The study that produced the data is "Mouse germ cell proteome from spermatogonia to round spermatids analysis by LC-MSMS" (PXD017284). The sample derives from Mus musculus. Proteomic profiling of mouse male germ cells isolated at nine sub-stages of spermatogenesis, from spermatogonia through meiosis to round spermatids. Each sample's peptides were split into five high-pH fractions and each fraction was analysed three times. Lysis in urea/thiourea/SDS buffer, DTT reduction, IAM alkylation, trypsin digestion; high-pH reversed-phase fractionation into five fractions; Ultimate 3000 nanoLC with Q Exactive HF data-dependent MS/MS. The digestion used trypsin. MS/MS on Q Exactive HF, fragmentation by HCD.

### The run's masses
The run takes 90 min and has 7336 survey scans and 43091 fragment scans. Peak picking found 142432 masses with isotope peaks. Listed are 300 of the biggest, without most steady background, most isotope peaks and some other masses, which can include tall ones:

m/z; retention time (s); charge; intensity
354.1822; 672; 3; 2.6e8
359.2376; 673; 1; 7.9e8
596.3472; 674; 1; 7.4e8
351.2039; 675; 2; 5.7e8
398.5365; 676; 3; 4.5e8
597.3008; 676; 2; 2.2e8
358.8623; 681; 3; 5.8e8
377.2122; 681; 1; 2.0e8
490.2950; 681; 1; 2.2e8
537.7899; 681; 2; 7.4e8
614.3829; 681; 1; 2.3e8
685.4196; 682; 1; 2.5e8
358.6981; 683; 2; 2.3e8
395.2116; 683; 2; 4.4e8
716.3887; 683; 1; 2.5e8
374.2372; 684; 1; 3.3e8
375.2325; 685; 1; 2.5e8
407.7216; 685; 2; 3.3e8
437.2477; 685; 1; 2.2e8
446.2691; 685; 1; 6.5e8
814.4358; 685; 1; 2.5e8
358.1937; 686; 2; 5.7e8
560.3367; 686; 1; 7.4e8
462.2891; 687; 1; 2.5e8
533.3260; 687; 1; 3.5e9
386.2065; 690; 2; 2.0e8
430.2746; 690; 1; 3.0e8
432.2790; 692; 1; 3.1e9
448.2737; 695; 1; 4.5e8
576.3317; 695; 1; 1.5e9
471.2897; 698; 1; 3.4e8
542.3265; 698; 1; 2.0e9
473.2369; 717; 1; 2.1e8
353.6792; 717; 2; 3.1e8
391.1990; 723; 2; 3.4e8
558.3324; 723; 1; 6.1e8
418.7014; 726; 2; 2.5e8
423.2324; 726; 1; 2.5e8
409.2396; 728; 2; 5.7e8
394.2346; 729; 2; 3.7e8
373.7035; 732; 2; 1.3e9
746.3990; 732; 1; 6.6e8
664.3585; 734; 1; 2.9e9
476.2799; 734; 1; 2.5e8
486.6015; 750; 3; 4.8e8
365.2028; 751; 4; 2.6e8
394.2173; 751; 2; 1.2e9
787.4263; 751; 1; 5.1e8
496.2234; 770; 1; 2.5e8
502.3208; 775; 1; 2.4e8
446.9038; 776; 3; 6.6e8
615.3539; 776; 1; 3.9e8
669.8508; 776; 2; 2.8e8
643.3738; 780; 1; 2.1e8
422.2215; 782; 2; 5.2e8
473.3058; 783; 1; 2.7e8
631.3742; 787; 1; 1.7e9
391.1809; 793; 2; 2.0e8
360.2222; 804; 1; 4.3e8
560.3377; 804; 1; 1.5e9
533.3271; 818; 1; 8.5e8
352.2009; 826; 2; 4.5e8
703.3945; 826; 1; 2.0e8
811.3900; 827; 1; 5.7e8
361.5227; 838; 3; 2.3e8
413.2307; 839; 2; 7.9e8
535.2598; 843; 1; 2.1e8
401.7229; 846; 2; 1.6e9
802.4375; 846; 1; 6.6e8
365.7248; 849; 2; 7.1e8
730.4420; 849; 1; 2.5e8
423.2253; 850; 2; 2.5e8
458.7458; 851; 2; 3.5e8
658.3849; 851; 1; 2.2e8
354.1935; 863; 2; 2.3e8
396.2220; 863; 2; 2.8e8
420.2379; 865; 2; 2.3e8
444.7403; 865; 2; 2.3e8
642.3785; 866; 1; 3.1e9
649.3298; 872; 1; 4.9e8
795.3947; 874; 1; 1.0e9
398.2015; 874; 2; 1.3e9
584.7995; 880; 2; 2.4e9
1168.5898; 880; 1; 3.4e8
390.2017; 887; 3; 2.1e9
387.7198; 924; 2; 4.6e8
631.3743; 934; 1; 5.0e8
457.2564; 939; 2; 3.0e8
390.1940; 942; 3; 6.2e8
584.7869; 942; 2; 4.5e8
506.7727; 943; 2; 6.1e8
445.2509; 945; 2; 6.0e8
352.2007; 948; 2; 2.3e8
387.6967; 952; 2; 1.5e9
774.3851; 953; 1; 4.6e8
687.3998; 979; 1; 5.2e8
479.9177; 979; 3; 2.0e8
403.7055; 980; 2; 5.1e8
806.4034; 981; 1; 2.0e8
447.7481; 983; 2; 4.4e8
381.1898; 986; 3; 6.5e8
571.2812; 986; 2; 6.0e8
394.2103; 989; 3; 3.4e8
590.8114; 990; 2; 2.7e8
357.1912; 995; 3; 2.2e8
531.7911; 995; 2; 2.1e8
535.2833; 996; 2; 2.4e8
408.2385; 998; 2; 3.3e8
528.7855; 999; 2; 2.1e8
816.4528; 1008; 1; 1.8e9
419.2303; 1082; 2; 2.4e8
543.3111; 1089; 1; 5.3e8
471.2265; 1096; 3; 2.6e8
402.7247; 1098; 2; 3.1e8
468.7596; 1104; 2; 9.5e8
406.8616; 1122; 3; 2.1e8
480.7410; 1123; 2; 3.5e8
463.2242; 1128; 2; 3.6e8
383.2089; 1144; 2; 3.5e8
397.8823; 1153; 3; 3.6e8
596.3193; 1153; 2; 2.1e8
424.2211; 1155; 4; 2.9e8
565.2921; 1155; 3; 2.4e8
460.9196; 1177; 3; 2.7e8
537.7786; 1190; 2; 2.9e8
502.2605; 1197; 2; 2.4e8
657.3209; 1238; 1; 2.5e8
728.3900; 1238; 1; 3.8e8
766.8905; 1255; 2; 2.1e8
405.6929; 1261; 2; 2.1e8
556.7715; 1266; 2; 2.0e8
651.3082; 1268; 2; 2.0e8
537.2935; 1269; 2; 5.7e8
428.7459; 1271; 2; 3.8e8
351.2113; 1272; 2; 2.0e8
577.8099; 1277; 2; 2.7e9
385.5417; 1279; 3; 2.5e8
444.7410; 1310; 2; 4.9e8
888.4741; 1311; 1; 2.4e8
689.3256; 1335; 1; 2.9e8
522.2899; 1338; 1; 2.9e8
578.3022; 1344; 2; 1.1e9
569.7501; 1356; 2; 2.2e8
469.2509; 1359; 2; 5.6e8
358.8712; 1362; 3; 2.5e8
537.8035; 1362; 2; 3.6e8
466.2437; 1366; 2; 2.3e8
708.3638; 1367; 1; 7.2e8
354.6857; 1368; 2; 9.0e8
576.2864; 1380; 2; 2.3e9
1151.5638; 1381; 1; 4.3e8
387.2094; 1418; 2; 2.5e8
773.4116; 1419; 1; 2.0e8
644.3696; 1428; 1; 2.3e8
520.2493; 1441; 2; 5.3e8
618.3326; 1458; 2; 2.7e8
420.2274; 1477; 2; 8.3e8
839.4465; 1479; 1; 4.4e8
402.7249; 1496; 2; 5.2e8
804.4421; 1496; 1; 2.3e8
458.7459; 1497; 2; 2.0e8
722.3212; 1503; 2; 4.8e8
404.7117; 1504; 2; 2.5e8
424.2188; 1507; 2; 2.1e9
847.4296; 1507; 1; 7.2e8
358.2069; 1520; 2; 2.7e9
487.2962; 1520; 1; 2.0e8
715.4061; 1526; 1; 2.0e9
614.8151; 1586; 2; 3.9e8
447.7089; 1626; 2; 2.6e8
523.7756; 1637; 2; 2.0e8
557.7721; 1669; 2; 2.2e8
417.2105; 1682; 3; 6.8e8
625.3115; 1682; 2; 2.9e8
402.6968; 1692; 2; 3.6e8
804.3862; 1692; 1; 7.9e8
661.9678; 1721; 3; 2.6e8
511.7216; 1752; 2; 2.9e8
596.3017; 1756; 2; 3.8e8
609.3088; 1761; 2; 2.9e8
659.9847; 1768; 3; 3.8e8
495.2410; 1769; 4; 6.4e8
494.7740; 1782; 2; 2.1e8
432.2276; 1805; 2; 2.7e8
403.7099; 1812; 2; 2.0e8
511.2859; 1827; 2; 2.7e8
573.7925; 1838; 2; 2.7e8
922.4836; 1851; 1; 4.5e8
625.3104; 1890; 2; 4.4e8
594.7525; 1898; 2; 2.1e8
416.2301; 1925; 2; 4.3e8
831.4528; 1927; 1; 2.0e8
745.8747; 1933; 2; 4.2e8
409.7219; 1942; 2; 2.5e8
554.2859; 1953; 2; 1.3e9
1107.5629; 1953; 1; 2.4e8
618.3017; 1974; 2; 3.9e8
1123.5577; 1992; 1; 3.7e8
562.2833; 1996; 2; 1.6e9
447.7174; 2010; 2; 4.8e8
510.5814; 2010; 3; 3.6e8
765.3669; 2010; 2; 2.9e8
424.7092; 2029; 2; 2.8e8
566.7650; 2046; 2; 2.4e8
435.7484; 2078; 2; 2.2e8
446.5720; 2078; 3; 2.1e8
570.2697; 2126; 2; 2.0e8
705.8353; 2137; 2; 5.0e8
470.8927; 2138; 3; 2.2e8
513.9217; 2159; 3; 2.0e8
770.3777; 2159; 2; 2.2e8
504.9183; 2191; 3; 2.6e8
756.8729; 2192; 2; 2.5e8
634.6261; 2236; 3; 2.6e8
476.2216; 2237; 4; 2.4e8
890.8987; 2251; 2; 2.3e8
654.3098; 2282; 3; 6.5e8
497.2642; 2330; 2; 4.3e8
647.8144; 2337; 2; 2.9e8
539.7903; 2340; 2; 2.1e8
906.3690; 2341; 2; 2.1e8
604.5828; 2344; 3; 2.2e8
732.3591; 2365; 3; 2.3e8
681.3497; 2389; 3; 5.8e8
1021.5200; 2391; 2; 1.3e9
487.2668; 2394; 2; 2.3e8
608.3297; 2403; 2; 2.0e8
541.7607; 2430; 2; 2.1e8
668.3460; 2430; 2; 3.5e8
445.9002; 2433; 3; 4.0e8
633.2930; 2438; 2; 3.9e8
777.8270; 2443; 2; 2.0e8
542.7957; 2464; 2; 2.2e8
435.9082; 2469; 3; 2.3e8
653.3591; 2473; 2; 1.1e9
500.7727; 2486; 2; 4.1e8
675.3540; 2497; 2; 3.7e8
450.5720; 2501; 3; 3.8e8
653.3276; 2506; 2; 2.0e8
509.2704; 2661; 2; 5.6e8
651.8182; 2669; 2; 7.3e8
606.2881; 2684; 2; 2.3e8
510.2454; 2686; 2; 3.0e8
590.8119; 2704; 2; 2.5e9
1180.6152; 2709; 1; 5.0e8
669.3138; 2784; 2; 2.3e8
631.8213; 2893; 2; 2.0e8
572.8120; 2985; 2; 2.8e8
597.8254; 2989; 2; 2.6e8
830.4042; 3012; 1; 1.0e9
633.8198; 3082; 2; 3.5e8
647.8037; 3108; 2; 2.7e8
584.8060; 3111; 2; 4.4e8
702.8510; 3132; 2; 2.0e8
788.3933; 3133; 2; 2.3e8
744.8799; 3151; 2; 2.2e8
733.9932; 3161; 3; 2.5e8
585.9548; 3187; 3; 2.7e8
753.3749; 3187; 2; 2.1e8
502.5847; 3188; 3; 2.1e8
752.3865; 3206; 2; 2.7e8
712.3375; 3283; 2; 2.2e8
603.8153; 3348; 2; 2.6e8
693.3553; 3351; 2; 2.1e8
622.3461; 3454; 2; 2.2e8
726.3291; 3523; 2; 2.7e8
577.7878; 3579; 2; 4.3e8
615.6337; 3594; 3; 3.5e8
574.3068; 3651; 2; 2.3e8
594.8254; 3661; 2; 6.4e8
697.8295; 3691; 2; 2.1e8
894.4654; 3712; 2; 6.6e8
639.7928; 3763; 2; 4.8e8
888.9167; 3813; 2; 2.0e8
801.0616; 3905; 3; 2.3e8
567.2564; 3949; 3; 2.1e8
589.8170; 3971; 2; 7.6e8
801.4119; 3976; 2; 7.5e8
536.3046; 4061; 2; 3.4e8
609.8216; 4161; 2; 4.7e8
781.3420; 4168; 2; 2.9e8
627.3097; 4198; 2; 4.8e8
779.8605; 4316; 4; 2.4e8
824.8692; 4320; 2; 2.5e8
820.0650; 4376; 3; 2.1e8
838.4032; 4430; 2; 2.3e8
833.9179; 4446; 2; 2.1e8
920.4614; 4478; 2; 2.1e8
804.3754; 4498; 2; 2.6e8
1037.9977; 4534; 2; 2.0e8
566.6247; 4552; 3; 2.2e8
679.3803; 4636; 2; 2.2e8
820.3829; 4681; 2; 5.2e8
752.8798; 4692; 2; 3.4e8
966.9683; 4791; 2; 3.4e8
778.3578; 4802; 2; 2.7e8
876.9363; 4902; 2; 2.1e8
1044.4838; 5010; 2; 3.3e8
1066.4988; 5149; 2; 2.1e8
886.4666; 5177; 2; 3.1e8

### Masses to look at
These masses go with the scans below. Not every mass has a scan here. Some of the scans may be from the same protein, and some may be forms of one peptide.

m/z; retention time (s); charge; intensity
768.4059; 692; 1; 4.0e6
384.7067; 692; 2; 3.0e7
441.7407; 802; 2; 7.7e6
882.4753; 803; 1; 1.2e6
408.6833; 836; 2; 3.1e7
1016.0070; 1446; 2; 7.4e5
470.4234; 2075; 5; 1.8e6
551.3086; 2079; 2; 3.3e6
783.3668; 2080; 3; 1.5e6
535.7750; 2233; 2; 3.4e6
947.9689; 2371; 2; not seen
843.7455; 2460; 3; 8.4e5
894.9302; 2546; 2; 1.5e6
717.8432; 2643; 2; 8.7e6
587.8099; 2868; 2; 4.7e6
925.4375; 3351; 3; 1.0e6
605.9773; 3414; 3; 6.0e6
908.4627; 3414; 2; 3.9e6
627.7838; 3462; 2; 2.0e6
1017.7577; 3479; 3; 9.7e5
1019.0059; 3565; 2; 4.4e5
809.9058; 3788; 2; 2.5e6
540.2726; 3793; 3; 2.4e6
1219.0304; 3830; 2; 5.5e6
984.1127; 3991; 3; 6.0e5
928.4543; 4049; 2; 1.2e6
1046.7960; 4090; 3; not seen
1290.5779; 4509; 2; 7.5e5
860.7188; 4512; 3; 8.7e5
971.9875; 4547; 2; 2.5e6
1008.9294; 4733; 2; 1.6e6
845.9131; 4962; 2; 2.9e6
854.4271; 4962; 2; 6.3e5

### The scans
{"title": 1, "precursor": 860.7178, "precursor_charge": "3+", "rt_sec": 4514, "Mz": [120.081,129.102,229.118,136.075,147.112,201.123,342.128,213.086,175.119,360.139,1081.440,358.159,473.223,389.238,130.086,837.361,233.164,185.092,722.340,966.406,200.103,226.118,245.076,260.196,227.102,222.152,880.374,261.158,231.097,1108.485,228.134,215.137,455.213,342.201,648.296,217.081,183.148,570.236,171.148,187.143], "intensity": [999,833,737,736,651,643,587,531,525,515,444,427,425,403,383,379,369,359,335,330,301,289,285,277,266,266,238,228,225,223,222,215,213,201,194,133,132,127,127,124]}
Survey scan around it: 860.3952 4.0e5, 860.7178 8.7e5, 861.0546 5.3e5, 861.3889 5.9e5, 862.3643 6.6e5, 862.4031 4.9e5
Match: LDEYLNSPLPDEIDEN(+0.98)SMEDIK [highly likely]
Protein: Chloride intracellular channel protein 4 (Clic4, Q9QYB1)
Peaks accounted for: y1-18 = 129.102, b2 = 229.118, Imm-Y = 136.075, y1 = 147.112, a2 = 201.123, internal-PDE = 342.128, y9 = 1081.440, b3 = 358.159, y1-17 = 130.086, y7 = 837.361, y6 = 722.340, y8 = 966.406, y2 = 260.196, internal-LPDE = 455.213, internal-PDEID = 570.236

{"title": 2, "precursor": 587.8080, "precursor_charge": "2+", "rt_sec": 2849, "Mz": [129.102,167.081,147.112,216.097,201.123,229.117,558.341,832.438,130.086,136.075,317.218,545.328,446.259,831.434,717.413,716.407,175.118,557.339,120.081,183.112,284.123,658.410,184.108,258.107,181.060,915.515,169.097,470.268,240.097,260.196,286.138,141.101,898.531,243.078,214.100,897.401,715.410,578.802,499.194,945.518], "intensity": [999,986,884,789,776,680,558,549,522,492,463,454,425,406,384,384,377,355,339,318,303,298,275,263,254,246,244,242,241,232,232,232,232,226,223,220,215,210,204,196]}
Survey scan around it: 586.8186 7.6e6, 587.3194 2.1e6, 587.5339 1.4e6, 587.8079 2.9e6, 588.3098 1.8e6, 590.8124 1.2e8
Match: QMEQIVEGIK [almost certain]
Protein: Coiled-coil domain-containing protein 93 (Ccdc93, Q7TQK5)
Peaks accounted for: y1-18 = 129.102, y1 = 147.112, y1-17 = 130.086, y3 = 317.218, y5 = 545.328, y4 = 446.259, y6 = 658.410, y8 = 915.515, y2 = 260.196, internal-VEG = 286.138, b2-17 = 243.078, precursor-18^2 = 578.802, b4-18 = 499.194

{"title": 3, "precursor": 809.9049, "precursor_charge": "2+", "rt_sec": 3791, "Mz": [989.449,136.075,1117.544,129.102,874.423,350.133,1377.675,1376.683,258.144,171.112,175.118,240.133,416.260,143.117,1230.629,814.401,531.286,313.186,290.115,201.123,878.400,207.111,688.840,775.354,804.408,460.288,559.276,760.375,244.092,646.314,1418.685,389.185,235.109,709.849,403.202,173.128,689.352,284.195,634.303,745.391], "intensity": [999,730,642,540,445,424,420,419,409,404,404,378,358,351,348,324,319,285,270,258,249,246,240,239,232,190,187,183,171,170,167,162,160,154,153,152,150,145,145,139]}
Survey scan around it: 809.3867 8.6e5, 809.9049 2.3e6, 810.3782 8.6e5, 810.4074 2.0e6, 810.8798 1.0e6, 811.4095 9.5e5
Match: VTGMLKDVEDDLQR [almost certain]
Protein: N-alpha-acetyltransferase 35, NatC auxiliary subunit (Naa35, Q6PHQ8)
Peaks accounted for: y8 = 989.449, y9 = 1117.544, y7 = 874.423, b3 = 258.144, y1 = 175.118, b3-18 = 240.133, y3 = 416.260, y10 = 1230.629, y4 = 531.286, internal-TGM = 290.115, b2 = 201.123, y6 = 775.354, y9^2 = 559.276, y13^2 = 760.375, y5 = 646.314, y12 = 1418.685, b4 = 389.185, y12^2 = 709.849, internal-TGML = 403.202, a2 = 173.128, b7 = 745.391

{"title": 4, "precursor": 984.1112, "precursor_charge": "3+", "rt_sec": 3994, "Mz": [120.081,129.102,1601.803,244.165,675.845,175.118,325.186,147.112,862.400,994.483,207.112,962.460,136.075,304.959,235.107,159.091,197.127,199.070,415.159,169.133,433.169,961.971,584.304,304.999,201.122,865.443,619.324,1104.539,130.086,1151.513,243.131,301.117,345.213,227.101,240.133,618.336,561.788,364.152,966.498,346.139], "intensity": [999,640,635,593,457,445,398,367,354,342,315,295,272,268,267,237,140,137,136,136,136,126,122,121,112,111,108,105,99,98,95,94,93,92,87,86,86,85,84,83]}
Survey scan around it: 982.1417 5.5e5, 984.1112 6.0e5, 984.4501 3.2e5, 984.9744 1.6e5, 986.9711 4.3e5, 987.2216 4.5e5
Match: ESFSFEDGQPVQLEDGSMAYIHHTPK at M+1 [highly likely]
Protein: Zinc finger protein 76 (Znf76, Q8BMU0)
Peaks accounted for: Imm-F = 120.081, y1-18 = 129.102, y2 = 244.165, internal-QPV = 325.186, y1 = 147.112, Imm-Y = 136.075, b2-18 = 199.070, b4-18 = 433.169, y17^2 = 961.971, y5 = 619.324, y1-17 = 130.086, y3 = 345.213, b3 = 364.152, y8 = 966.498, b3-18 = 346.139

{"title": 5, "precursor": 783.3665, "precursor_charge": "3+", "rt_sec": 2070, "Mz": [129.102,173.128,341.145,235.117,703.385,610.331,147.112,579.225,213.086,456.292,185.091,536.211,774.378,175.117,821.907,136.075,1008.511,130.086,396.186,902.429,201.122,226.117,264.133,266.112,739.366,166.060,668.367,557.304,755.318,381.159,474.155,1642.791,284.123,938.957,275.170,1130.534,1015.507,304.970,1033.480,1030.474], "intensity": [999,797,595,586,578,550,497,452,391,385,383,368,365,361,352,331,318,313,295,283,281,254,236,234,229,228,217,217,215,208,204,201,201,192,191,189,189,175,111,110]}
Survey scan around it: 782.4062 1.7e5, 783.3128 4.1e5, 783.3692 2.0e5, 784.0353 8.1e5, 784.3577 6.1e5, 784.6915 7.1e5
Match: DPAGMPHPETGKDLYEPTHGAK [almost certain]
Protein: Bifunctional 3'-phosphoadenosine 5'-phosphosulfate synthase 1 (Papss1, Q60967)
Peaks accounted for: y1-18 = 129.102, b4 = 341.145, internal-PH = 235.117, y6 = 610.331, y1 = 147.112, b2 = 213.086, a2 = 185.091, y15^2 = 821.907, Imm-Y = 136.075, y1-17 = 130.086, y8 = 902.429, y2-17 = 201.122, internal-PAG = 226.117, b3-18 = 266.112, y7 = 739.366, y15 = 1642.791, b3 = 284.123, y17^2 = 938.957, y3 = 275.170, y10 = 1130.534, y9 = 1015.507

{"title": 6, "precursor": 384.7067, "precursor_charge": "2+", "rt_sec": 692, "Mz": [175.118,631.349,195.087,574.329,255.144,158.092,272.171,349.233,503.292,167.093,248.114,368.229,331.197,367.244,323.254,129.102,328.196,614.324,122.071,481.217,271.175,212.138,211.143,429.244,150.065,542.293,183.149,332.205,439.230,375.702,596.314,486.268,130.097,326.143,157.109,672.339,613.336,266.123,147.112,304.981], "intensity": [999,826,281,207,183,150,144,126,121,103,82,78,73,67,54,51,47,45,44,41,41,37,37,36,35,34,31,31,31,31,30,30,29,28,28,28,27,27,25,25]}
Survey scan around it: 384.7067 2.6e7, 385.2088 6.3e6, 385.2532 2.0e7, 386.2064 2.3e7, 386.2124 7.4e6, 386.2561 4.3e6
Match: HGAGTGLR [almost certain]
Protein: B-TFIID TATA-box binding protein associated factor 1 (Btaf1, E9QAE3)
Peaks accounted for: y1 = 175.118, y7 = 631.349, b2 = 195.087, y6 = 574.329, y1-17 = 158.092, y5 = 503.292, a2 = 167.093, b3-18 = 248.114, y3-17 = 328.196, y7-17 = 614.324, b6 = 481.217, y2-17 = 271.175, y4-17 = 429.244, precursor-18^2 = 375.702, y5-17 = 486.268, y1-18 = 157.109, y7-18 = 613.336, b3 = 266.123

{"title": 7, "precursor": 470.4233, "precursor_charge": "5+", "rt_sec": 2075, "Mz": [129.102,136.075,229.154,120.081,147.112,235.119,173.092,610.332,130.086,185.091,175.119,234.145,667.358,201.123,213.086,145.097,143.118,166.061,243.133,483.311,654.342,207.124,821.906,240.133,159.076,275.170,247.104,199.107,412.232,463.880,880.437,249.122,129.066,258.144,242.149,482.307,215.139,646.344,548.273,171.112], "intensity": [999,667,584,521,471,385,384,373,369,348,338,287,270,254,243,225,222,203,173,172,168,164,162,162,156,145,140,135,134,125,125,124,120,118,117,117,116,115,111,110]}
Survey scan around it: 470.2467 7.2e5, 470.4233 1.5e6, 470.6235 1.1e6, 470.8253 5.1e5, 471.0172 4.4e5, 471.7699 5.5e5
Same neutral mass as scan 5, at another charge and at about the same time. The peaks in common include that scan's b2, y1, y3, y6 and y15^2.
Match: DPAGMPHPETGKDLYEPTHGAK [highly likely]
Protein: Bifunctional 3'-phosphoadenosine 5'-phosphosulfate synthase 1 (Papss1, Q60967)
Peaks accounted for: y1-18 = 129.102, Imm-Y = 136.075, y1 = 147.112, y6 = 610.332, y1-17 = 130.086, a2 = 185.091, y2-17 = 201.123, b2 = 213.086, y15^2 = 821.906, y3 = 275.170, y4 = 412.232, y3-17 = 258.144, y15^3 = 548.273

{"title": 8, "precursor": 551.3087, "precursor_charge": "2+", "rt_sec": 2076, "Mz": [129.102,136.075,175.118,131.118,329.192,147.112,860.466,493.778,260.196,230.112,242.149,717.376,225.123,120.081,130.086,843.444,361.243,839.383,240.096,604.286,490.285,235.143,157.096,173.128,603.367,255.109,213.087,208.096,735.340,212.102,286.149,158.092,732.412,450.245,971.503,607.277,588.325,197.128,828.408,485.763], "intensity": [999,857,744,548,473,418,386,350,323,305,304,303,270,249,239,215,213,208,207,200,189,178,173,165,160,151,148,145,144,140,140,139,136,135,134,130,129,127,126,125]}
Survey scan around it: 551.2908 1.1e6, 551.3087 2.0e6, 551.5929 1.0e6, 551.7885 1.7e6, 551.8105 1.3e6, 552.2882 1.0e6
Match: LQQEIETLK [almost certain]
Protein: Coiled-coil domain-containing protein 93 (Ccdc93, Q7TQK5)
Peaks accounted for: y1-18 = 129.102, y1 = 147.112, y7 = 860.466, y2 = 260.196, b2 = 242.149, b2-17 = 225.123, y1-17 = 130.086, y7-17 = 843.444, y3 = 361.243, y4 = 490.285, y5 = 603.367, y6 = 732.412, y8-17 = 971.503, y8-18^2 = 485.763

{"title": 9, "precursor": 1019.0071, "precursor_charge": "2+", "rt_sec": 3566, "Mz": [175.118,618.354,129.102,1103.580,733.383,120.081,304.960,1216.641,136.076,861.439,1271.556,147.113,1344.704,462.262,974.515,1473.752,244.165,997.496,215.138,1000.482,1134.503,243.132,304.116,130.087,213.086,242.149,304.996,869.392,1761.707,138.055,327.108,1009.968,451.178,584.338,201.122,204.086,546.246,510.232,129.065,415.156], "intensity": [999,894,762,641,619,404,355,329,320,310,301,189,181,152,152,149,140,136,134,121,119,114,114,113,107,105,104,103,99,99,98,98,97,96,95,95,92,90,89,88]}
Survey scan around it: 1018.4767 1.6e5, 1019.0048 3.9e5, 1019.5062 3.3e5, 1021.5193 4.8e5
Match: FSSELEQIELQN(+0.98)SIKDR [almost certain]
Protein: Translation machinery-associated protein 16 (Tma16, Q9CR02)
Peaks accounted for: y1 = 175.118, y5 = 618.354, y9 = 1103.580, y6 = 733.383, Imm-F = 120.081, y10 = 1216.641, y7 = 861.439, y11 = 1344.704, y8 = 974.515, y12 = 1473.752, internal-EL-28 = 215.138, internal-EL = 243.132, internal-QI = 242.149, b4 = 451.178, internal-SI = 201.122, b5-18 = 546.246

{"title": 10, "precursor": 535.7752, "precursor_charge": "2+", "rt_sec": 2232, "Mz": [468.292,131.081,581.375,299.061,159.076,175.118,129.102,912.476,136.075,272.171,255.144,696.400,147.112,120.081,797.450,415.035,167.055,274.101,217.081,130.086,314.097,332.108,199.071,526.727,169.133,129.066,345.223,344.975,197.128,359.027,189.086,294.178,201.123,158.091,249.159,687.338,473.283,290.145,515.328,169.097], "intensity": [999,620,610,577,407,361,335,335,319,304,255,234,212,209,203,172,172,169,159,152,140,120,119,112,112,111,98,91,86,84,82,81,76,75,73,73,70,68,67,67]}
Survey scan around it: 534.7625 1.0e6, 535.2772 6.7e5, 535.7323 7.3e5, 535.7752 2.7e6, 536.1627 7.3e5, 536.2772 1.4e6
Match: SADTDLPVPR [almost certain]
Protein: Protein NPAT (Npat, Q8BMA5)
Peaks accounted for: y4 = 468.292, a2 = 131.081, y5 = 581.375, b2 = 159.076, y1 = 175.118, y8 = 912.476, y2 = 272.171, y2-17 = 255.144, y6 = 696.400, y7 = 797.450, b3 = 274.101, internal-DT = 217.081, internal-DTD-18 = 314.097, internal-DTD = 332.108, internal-DT-18 = 199.071, internal-PV-28 = 169.133, internal-PV = 197.128, internal-DT-28 = 189.086, internal-PVP = 294.178, y1-17 = 158.091

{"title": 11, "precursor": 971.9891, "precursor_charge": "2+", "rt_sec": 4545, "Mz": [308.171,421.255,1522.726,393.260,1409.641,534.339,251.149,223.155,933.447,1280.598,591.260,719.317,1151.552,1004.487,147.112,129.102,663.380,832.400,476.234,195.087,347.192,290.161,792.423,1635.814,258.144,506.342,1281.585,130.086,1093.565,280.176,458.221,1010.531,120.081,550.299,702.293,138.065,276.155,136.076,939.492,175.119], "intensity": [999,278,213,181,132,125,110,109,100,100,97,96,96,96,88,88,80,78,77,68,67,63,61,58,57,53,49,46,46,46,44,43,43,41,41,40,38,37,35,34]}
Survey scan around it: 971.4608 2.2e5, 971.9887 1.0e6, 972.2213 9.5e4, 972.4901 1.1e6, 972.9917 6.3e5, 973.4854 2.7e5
Match: LGHILEEFATLQDEAEK [almost certain]
Protein: N-alpha-acetyltransferase 35, NatC auxiliary subunit (Naa35, Q6PHQ8)
Peaks accounted for: b3 = 308.171, b4 = 421.255, y13 = 1522.726, a4 = 393.260, y12 = 1409.641, b5 = 534.339, internal-HI = 251.149, internal-HI-28 = 223.155, y8 = 933.447, y11 = 1280.598, y5 = 591.260, y6 = 719.317, y10 = 1151.552, y9 = 1004.487, y1 = 147.112, y1-18 = 129.102, b6 = 663.380, y7 = 832.400, y4 = 476.234, internal-GH = 195.087, y3 = 347.192, b3-18 = 290.161, b7 = 792.423, y14 = 1635.814, y2-18 = 258.144, a5 = 506.342, y1-17 = 130.086, b10-18 = 1093.565, a3 = 280.176, y4-18 = 458.221, b9 = 1010.531, Imm-F = 120.081, y6-17 = 702.293, y2 = 276.155, b8 = 939.492

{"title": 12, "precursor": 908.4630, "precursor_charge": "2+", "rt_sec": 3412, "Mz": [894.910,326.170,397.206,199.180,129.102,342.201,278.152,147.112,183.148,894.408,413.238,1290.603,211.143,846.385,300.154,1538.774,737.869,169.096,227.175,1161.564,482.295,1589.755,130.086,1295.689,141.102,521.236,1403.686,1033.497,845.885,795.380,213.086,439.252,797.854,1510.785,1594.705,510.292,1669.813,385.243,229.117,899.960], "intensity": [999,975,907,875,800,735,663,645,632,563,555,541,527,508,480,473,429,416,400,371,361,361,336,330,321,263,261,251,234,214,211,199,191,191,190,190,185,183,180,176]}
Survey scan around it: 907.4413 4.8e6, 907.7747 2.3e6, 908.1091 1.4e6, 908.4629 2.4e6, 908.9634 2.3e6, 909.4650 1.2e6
Match: LLDALEQNRLENEMK [almost certain]
Protein: Predicted gene 1140 (Gm14692, A2BH01)
Peaks accounted for: a2 = 199.180, y1-18 = 129.102, b3 = 342.201, y2 = 278.152, y1 = 147.112, b4 = 413.238, y10 = 1290.603, internal-LDA = 300.154, b13 = 1538.774, y12^2 = 737.869, b2 = 227.175, y9 = 1161.564, y13 = 1589.755, y1-17 = 130.086, b11 = 1295.689, y4 = 521.236, y11 = 1403.686, y8 = 1033.497, y13^2 = 795.380, a13 = 1510.785, b14 = 1669.813, a4 = 385.243, internal-LD = 229.117

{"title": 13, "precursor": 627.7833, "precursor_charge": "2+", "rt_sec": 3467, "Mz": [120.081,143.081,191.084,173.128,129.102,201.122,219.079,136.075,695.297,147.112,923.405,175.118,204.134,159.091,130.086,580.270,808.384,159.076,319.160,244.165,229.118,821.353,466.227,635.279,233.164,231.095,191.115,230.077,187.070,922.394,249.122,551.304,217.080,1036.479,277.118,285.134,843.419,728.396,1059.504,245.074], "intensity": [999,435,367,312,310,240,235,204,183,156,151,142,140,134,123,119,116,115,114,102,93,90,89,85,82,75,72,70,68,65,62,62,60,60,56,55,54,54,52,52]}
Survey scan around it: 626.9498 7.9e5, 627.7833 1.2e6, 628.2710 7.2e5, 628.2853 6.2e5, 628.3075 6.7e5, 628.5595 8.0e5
Match: SMIDLN(+0.98)NFDGK [highly likely]
Protein: B-TFIID TATA-box binding protein associated factor 1 (Btaf1, E9QAE3)
Peaks accounted for: Imm-F = 120.081, a2 = 191.084, y1-18 = 129.102, internal-ID-28 = 201.122, b2 = 219.079, y6 = 695.297, y1 = 147.112, y8 = 923.405, y2 = 204.134, y1-17 = 130.086, y5 = 580.270, y7 = 808.384, y3 = 319.160, internal-ID = 229.118, y4 = 466.227, internal-N(+0.98)N = 230.077

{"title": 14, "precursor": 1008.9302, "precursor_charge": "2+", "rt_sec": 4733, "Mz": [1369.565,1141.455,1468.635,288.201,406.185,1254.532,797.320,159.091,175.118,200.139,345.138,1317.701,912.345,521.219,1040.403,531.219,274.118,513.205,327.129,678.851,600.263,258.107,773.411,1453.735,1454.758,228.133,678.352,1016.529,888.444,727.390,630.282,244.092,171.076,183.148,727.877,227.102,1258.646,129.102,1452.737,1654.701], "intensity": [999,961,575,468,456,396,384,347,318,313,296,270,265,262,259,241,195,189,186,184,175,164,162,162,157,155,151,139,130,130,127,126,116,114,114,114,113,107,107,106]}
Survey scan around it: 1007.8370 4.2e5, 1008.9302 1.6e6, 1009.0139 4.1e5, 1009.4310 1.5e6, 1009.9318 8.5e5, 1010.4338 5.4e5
Match: SSTSWVDITQDFEDAC(+57.02)R [almost certain]
Protein: N-alpha-acetyltransferase 35, NatC auxiliary subunit (Naa35, Q6PHQ8)
Peaks accounted for: y11 = 1369.565, y9 = 1141.455, y12 = 1468.635, y3 = 406.185, y10 = 1254.532, y6 = 797.320, Imm-W = 159.091, y1 = 175.118, b4-18 = 345.138, y7 = 912.345, y4 = 521.219, y8 = 1040.403, b5-18 = 531.219, internal-SW = 274.118, b3-18 = 258.107, b6-18 = 630.282, internal-QD = 244.092, y13 = 1654.701

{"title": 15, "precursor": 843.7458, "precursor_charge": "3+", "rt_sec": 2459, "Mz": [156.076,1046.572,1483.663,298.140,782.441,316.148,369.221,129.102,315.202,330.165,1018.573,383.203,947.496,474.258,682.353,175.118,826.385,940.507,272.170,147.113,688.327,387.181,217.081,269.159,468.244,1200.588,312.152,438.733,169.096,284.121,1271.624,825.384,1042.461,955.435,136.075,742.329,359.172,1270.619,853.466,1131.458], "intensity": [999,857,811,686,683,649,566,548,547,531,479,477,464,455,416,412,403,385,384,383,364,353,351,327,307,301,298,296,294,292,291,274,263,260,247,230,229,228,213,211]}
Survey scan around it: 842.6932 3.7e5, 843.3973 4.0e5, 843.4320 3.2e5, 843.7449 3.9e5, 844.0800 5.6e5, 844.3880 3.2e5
Match: RPGGPSPLNAVPGESASGSEPSEPPR [highly likely]
Protein: Protein PRRC2A (Prrc2a, Q7TSC1)
Peaks accounted for: b11 = 1046.572, y15 = 1483.663, y3 = 369.221, a11 = 1018.573, b10 = 947.496, b10^2 = 474.258, y6 = 682.353, y1 = 175.118, y2 = 272.170, b9^2 = 438.733, internal-PGE = 284.121, y10 = 1042.461, y9 = 955.435, y15^2 = 742.329
Probable co-eluting peptide: VSEVAMQSAPLEQPAK/2 at m/z 842.93, with y1 = 147.113, y3 = 315.202, b3 = 316.148, y8 = 853.466, y9 = 940.507

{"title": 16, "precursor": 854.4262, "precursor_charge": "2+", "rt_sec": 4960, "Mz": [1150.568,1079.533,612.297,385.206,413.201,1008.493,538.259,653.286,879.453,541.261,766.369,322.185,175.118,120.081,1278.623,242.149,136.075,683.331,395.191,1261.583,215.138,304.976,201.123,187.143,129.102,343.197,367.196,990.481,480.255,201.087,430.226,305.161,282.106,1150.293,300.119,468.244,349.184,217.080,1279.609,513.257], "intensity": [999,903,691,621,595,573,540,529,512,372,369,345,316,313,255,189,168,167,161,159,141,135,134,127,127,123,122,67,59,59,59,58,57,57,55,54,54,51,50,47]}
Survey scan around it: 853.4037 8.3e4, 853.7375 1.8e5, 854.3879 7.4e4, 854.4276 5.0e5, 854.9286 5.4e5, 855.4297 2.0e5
Match: QSTLQAAELIDSEFR [almost certain]
Protein: B-TFIID TATA-box binding protein associated factor 1 (Btaf1, E9QAE3)
Peaks accounted for: y10 = 1150.568, y9 = 1079.533, b6-17 = 612.297, internal-AAEL = 385.206, b4-17 = 413.201, y8 = 1008.493, y4 = 538.259, y5 = 653.286, y7 = 879.453, b5-17 = 541.261, y6 = 766.369, y2 = 322.185, y1 = 175.118, Imm-F = 120.081, y11 = 1278.623, internal-LQ = 242.149, b7-17 = 683.331, internal-TL = 215.138, internal-TL-28 = 187.143, internal-TLQ = 343.197, y8-18 = 990.481, internal-AE = 201.087, b4 = 430.226, y2-17 = 305.161, b3-17 = 300.119, internal-SE = 217.080

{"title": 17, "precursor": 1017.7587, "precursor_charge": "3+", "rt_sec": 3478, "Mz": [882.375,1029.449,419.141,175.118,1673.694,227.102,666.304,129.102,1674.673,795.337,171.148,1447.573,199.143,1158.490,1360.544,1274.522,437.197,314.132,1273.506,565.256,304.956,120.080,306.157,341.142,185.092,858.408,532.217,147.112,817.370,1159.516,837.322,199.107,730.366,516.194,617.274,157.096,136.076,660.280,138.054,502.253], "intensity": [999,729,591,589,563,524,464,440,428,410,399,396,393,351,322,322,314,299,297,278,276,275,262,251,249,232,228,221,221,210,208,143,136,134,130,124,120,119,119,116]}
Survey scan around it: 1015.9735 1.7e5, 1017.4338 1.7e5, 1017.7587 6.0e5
Match: VVTSDDIQC(+57.02)PSSSPESSDEFSETQMMR at M+2 [almost certain]
Protein: Predicted gene 4779 (Gm4779, A0A1B0GR91)
Peaks accounted for: y7 = 882.375, y8 = 1029.449, internal-TSDD = 419.141, y1 = 175.118, internal-PE = 227.102, y5 = 666.304, y6 = 795.337, a2 = 171.148, y12 = 1447.573, b2 = 199.143, y9 = 1158.490, y11 = 1360.544, y22^2 = 1274.522, y3 = 437.197, internal-SPE = 314.132, y10 = 1273.506, y4 = 565.256, Imm-F = 120.080, y2 = 306.157, internal-PS = 185.092, b8 = 858.408, internal-PE-28 = 199.107, b7 = 730.366, internal-PESSD = 516.194, b6 = 617.274, internal-PS-28 = 157.096, b5 = 502.253

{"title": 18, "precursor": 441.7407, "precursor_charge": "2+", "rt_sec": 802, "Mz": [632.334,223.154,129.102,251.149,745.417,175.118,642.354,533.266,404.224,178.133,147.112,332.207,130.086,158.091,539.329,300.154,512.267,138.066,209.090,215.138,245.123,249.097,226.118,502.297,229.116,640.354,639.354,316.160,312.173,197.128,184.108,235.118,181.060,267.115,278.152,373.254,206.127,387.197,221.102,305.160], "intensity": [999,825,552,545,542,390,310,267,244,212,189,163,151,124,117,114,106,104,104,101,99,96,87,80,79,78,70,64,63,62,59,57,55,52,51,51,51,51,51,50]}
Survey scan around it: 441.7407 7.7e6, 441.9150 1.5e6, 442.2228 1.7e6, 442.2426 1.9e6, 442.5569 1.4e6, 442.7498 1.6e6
Match: HLVEAASR [almost certain]
Protein: Sec1 family domain-containing protein 2 (Scfd2, Q8BTY8)
Peaks accounted for: y6 = 632.334, a2 = 223.154, b2 = 251.149, y7 = 745.417, y1 = 175.118, y5 = 533.266, y4 = 404.224, b3-18 = 332.207, y1-17 = 158.091, internal-VEA = 300.154, y2-17 = 245.123, internal-VE = 229.116, y3-17 = 316.160, y4-17 = 387.197

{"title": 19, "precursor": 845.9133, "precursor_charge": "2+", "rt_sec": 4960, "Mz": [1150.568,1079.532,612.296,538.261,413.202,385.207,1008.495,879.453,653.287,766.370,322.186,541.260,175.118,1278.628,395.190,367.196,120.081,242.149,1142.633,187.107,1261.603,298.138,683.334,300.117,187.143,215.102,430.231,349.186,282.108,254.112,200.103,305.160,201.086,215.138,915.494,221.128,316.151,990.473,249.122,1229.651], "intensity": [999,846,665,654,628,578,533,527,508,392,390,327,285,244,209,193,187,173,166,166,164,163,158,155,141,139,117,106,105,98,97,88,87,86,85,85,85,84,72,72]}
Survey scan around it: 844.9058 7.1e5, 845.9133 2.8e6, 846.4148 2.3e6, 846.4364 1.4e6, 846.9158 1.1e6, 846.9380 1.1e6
Relative to scan 16, the neutral mass is about 17.03 Da lighter. The peaks in common include scan 16's y4, y5, y6, y7, y8, y9, y10 and y11. Shifted by that mass: that scan's b4 to 413.202.
Match: (-17.03)-QSTLQAAELIDSEFR [almost certain]
Protein: B-TFIID TATA-box binding protein associated factor 1 (Btaf1, E9QAE3)
Peaks accounted for: y10 = 1150.568, y9 = 1079.532, b6 = 612.296, y4 = 538.261, b4 = 413.202, a4 = 385.207, y8 = 1008.495, y7 = 879.453, y5 = 653.287, y6 = 766.370, y2 = 322.186, b5 = 541.260, y1 = 175.118, y11 = 1278.628, b4-18 = 395.190, Imm-F = 120.081, internal-LQ = 242.149, y11-17 = 1261.603, internal-IDS-18 = 298.138, b7 = 683.334, b3 = 300.117, internal-TL-28 = 187.143, internal-STLQ = 430.231, b3-18 = 282.108, internal-QA = 200.103, y2-17 = 305.160, internal-AE = 201.086, internal-TL = 215.138, internal-IDS = 316.151

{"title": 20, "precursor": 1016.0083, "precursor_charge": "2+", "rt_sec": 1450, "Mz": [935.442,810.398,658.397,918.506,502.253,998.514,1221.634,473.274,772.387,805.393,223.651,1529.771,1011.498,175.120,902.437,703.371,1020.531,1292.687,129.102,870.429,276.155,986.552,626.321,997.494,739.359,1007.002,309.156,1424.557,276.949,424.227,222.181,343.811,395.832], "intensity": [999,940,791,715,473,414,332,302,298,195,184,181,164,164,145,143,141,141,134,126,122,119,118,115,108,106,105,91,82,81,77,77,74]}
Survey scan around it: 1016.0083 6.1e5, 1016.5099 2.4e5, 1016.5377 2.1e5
Match: DTGTLNHGSKPLPPNPEEK [highly likely]
Protein: Serine/threonine-protein kinase PAK 1 (Pak1, O88643)
Peaks accounted for: y7 = 810.398, y4 = 502.253, b12 = 1221.634, y14^2 = 772.387, b16-17^2 = 805.393, b15 = 1529.771, b10 = 1011.498, y9 = 1020.531, y12 = 1292.687, y1-18 = 129.102, y2 = 276.155, precursor-18^2 = 1007.002, internal-PPN = 309.156

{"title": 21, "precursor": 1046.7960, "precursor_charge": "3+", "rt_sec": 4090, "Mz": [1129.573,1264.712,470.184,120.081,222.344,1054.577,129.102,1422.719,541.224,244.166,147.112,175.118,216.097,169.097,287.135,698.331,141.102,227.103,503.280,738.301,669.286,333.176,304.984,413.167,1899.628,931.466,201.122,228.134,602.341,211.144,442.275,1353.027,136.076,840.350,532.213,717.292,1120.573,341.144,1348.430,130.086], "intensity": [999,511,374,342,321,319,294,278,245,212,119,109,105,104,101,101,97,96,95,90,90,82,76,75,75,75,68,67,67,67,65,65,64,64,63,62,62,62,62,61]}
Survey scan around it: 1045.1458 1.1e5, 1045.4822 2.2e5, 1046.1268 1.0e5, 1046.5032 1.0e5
Match: GSSAEC(+57.02)NEHC(+57.02)SELFASQIPTEAEVAVGEK at M+2 [highly likely]
Protein: Protein NPAT (Npat, Q8BMA5)
Peaks accounted for: y11 = 1129.573, Imm-F = 120.081, y1-18 = 129.102, y1 = 147.112, internal-ASQ = 287.135, y5 = 503.280, y3 = 333.176, y9 = 931.466, internal-AVG = 228.134, y6 = 602.341, b12 = 1348.430, y1-17 = 130.086

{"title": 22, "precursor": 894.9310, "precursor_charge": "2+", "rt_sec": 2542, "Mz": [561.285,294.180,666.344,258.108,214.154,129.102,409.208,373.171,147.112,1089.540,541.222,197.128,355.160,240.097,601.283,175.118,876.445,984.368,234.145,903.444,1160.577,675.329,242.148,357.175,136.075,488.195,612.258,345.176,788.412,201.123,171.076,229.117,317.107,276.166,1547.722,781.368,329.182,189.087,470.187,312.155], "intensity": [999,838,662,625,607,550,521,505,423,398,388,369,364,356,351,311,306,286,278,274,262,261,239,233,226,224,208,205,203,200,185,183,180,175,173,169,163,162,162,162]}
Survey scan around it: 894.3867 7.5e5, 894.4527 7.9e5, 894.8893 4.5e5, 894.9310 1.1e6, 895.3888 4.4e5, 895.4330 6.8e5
Match: QLSNDAASVDLNPTESK [almost certain]
Protein: Protein NPAT (Npat, Q8BMA5)
Peaks accounted for: y5 = 561.285, internal-DAA = 258.108, a2 = 214.154, y1-18 = 129.102, internal-ASVD = 373.171, y1 = 147.112, y10 = 1089.540, b5-17 = 541.222, y2 = 234.145, y8 = 903.444, y11 = 1160.577, y6 = 675.329, b2 = 242.148, b6-17 = 612.258, y3-18 = 345.176, y7 = 788.412, internal-SND = 317.107, y15 = 1547.722, b3 = 329.182, b3-17 = 312.155

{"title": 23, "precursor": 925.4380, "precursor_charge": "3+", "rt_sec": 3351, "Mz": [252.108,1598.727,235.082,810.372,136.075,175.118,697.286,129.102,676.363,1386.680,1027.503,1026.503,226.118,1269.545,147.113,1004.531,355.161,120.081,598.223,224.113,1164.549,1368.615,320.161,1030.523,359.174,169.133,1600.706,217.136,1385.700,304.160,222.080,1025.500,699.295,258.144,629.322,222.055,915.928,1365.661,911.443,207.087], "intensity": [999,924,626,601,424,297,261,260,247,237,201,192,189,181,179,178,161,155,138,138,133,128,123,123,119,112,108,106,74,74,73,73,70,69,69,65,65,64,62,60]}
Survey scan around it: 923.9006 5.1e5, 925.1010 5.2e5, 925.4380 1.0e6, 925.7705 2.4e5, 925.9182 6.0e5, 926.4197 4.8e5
Match: SGNSHDVLPQESQENFSQISSNIQK at M+1 [highly likely]
Protein: Protein NPAT (Npat, Q8BMA5)
Peaks accounted for: b8 = 810.372, b7 = 697.286, y1-18 = 129.102, y6 = 676.363, y1 = 147.113, y9 = 1004.531, internal-PQE = 355.161, Imm-F = 120.081, b6 = 598.223, internal-PQESQE = 699.295, y2-17 = 258.144

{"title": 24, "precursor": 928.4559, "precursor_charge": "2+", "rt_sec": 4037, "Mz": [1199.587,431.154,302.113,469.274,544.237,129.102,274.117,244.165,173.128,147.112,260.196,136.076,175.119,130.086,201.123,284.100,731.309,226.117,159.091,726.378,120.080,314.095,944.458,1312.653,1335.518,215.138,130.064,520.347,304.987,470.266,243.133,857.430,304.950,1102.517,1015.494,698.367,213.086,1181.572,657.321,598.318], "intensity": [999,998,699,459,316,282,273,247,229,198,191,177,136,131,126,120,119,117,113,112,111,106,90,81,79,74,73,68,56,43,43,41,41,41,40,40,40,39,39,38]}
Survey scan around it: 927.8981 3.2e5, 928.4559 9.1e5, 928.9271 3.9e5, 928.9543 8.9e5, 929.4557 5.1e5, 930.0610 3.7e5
Match: DWELLPSASTSAEPQPK [almost certain]
Protein: Protein PRRC2A (Prrc2a, Q7TSC1)
Peaks accounted for: y12 = 1199.587, b3 = 431.154, b2 = 302.113, y4 = 469.274, b4 = 544.237, y1-18 = 129.102, a2 = 274.117, y2 = 244.165, y1 = 147.112, y1-17 = 130.086, b2-18 = 284.100, internal-PQ = 226.117, Imm-W = 159.091, y9 = 944.458, y13 = 1312.653, internal-EL-28 = 215.138, internal-EL = 243.133, y8 = 857.430, y11 = 1102.517, y10 = 1015.494, y12-18 = 1181.572, b5 = 657.321, y5 = 598.318

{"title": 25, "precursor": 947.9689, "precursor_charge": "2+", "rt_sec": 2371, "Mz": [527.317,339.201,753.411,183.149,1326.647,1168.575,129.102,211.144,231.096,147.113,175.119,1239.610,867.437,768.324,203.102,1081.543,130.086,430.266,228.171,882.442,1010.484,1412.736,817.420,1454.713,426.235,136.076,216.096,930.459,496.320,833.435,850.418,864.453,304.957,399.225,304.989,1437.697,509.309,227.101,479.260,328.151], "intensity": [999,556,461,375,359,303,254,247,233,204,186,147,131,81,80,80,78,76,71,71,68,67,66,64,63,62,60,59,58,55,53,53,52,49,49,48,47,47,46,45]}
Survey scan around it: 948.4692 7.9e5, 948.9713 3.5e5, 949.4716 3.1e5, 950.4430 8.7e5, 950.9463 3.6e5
Match: TEPLQSASAQEPEPPSVK [almost certain]
Protein: Protein NPAT (Npat, Q8BMA5)
Peaks accounted for: y5 = 527.317, internal-PLQ = 339.201, y7 = 753.411, internal-PL-28 = 183.149, y13 = 1326.647, y11 = 1168.575, y1-18 = 129.102, internal-PL = 211.144, b2 = 231.096, y1 = 147.113, y12 = 1239.610, b9-18 = 867.437, a2 = 203.102, y10 = 1081.543, y1-17 = 130.086, y4 = 430.266, y2-18 = 228.171, y8 = 882.442, y14 = 1454.713, internal-PLQS = 426.235, internal-QS = 216.096, y8-18 = 864.453, y14-17 = 1437.697, y5-18 = 509.309, internal-EP = 227.101, b3 = 328.151

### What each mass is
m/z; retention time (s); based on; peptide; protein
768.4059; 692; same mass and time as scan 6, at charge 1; HGAGTGLR; Btaf1
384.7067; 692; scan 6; HGAGTGLR; Btaf1
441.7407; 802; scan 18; HLVEAASR; Scfd2
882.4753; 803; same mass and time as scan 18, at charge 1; HLVEAASR; Scfd2
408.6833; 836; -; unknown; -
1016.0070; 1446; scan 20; DTGTLNHGSKPLPPNPEEK; Pak1
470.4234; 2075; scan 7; DPAGMPHPETGKDLYEPTHGAK; Papss1
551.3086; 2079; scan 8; LQQEIETLK; Ccdc93
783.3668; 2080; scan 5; DPAGMPHPETGKDLYEPTHGAK; Papss1
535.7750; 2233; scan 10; SADTDLPVPR; Npat
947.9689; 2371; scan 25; TEPLQSASAQEPEPPSVK; Npat
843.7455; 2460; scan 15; RPGGPSPLNAVPGESASGSEPSEPPR; Prrc2a
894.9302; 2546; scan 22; QLSNDAASVDLNPTESK; Npat
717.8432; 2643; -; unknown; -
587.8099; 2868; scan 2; QMEQIVEGIK; Ccdc93
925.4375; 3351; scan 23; SGNSHDVLPQESQENFSQISSNIQK at M+1; Npat
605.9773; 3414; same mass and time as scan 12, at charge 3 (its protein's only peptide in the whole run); LLDALEQNRLENEMK; Predicted gene 1140 (A2BH01) (rests on one peptide)
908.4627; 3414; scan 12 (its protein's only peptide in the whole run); LLDALEQNRLENEMK; Predicted gene 1140 (A2BH01) (rests on one peptide)
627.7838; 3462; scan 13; SMIDLN(+0.98)NFDGK; Btaf1
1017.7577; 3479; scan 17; VVTSDDIQC(+57.02)PSSSPESSDEFSETQMMR at M+2; Predicted gene 4779 (A0A1B0GR91)
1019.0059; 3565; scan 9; FSSELEQIELQN(+0.98)SIKDR; Tma16
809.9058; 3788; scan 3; VTGMLKDVEDDLQR; Naa35
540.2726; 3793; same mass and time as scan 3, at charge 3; VTGMLKDVEDDLQR; Naa35
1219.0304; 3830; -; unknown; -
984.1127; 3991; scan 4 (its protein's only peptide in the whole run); ESFSFEDGQPVQLEDGSMAYIHHTPK at M+1; Znf76 (rests on one peptide)
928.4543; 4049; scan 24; DWELLPSASTSAEPQPK; Prrc2a
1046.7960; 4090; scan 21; GSSAEC(+57.02)NEHC(+57.02)SELFASQIPTEAEVAVGEK at M+2; Npat
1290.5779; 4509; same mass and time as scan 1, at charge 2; LDEYLNSPLPDEIDEN(+0.98)SMEDIK; Clic4
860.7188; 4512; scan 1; LDEYLNSPLPDEIDEN(+0.98)SMEDIK; Clic4
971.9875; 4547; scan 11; LGHILEEFATLQDEAEK; Naa35
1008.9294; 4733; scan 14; SSTSWVDITQDFEDAC(+57.02)R; Naa35
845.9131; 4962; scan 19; (-17.03)-QSTLQAAELIDSEFR; Btaf1
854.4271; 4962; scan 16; QSTLQAAELIDSEFR; Btaf1

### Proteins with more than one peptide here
- Scans 2 and 8: 2 peptides of Coiled-coil domain-containing protein 93 (Ccdc93, Q7TQK5). These scans cover residues 414-422 and 560-569 of its 629 residues.
- Scans 3, 11 and 14: 3 peptides of N-alpha-acetyltransferase 35, NatC auxiliary subunit (Naa35, Q6PHQ8). These scans cover residues 25-41, 193-206 and 450-466 of its 725 residues.
- Scans 6, 13, 16 and 19: 3 peptides of B-TFIID TATA-box binding protein associated factor 1 (Btaf1, E9QAE3). These scans cover residues 186-200, 302-309 and 1058-1068 of its 1848 residues.
- Scans 10, 21, 22, 23 and 25: 5 peptides of Protein NPAT (Npat, Q8BMA5). These scans cover residues 402-426, 458-486, 633-667 and 1254-1263 of its 1420 residues.
- Scans 15 and 24: 2 peptides of Protein PRRC2A (Prrc2a, Q7TSC1). These scans cover residues 1682-1707 and 1797-1813 of its 2158 residues.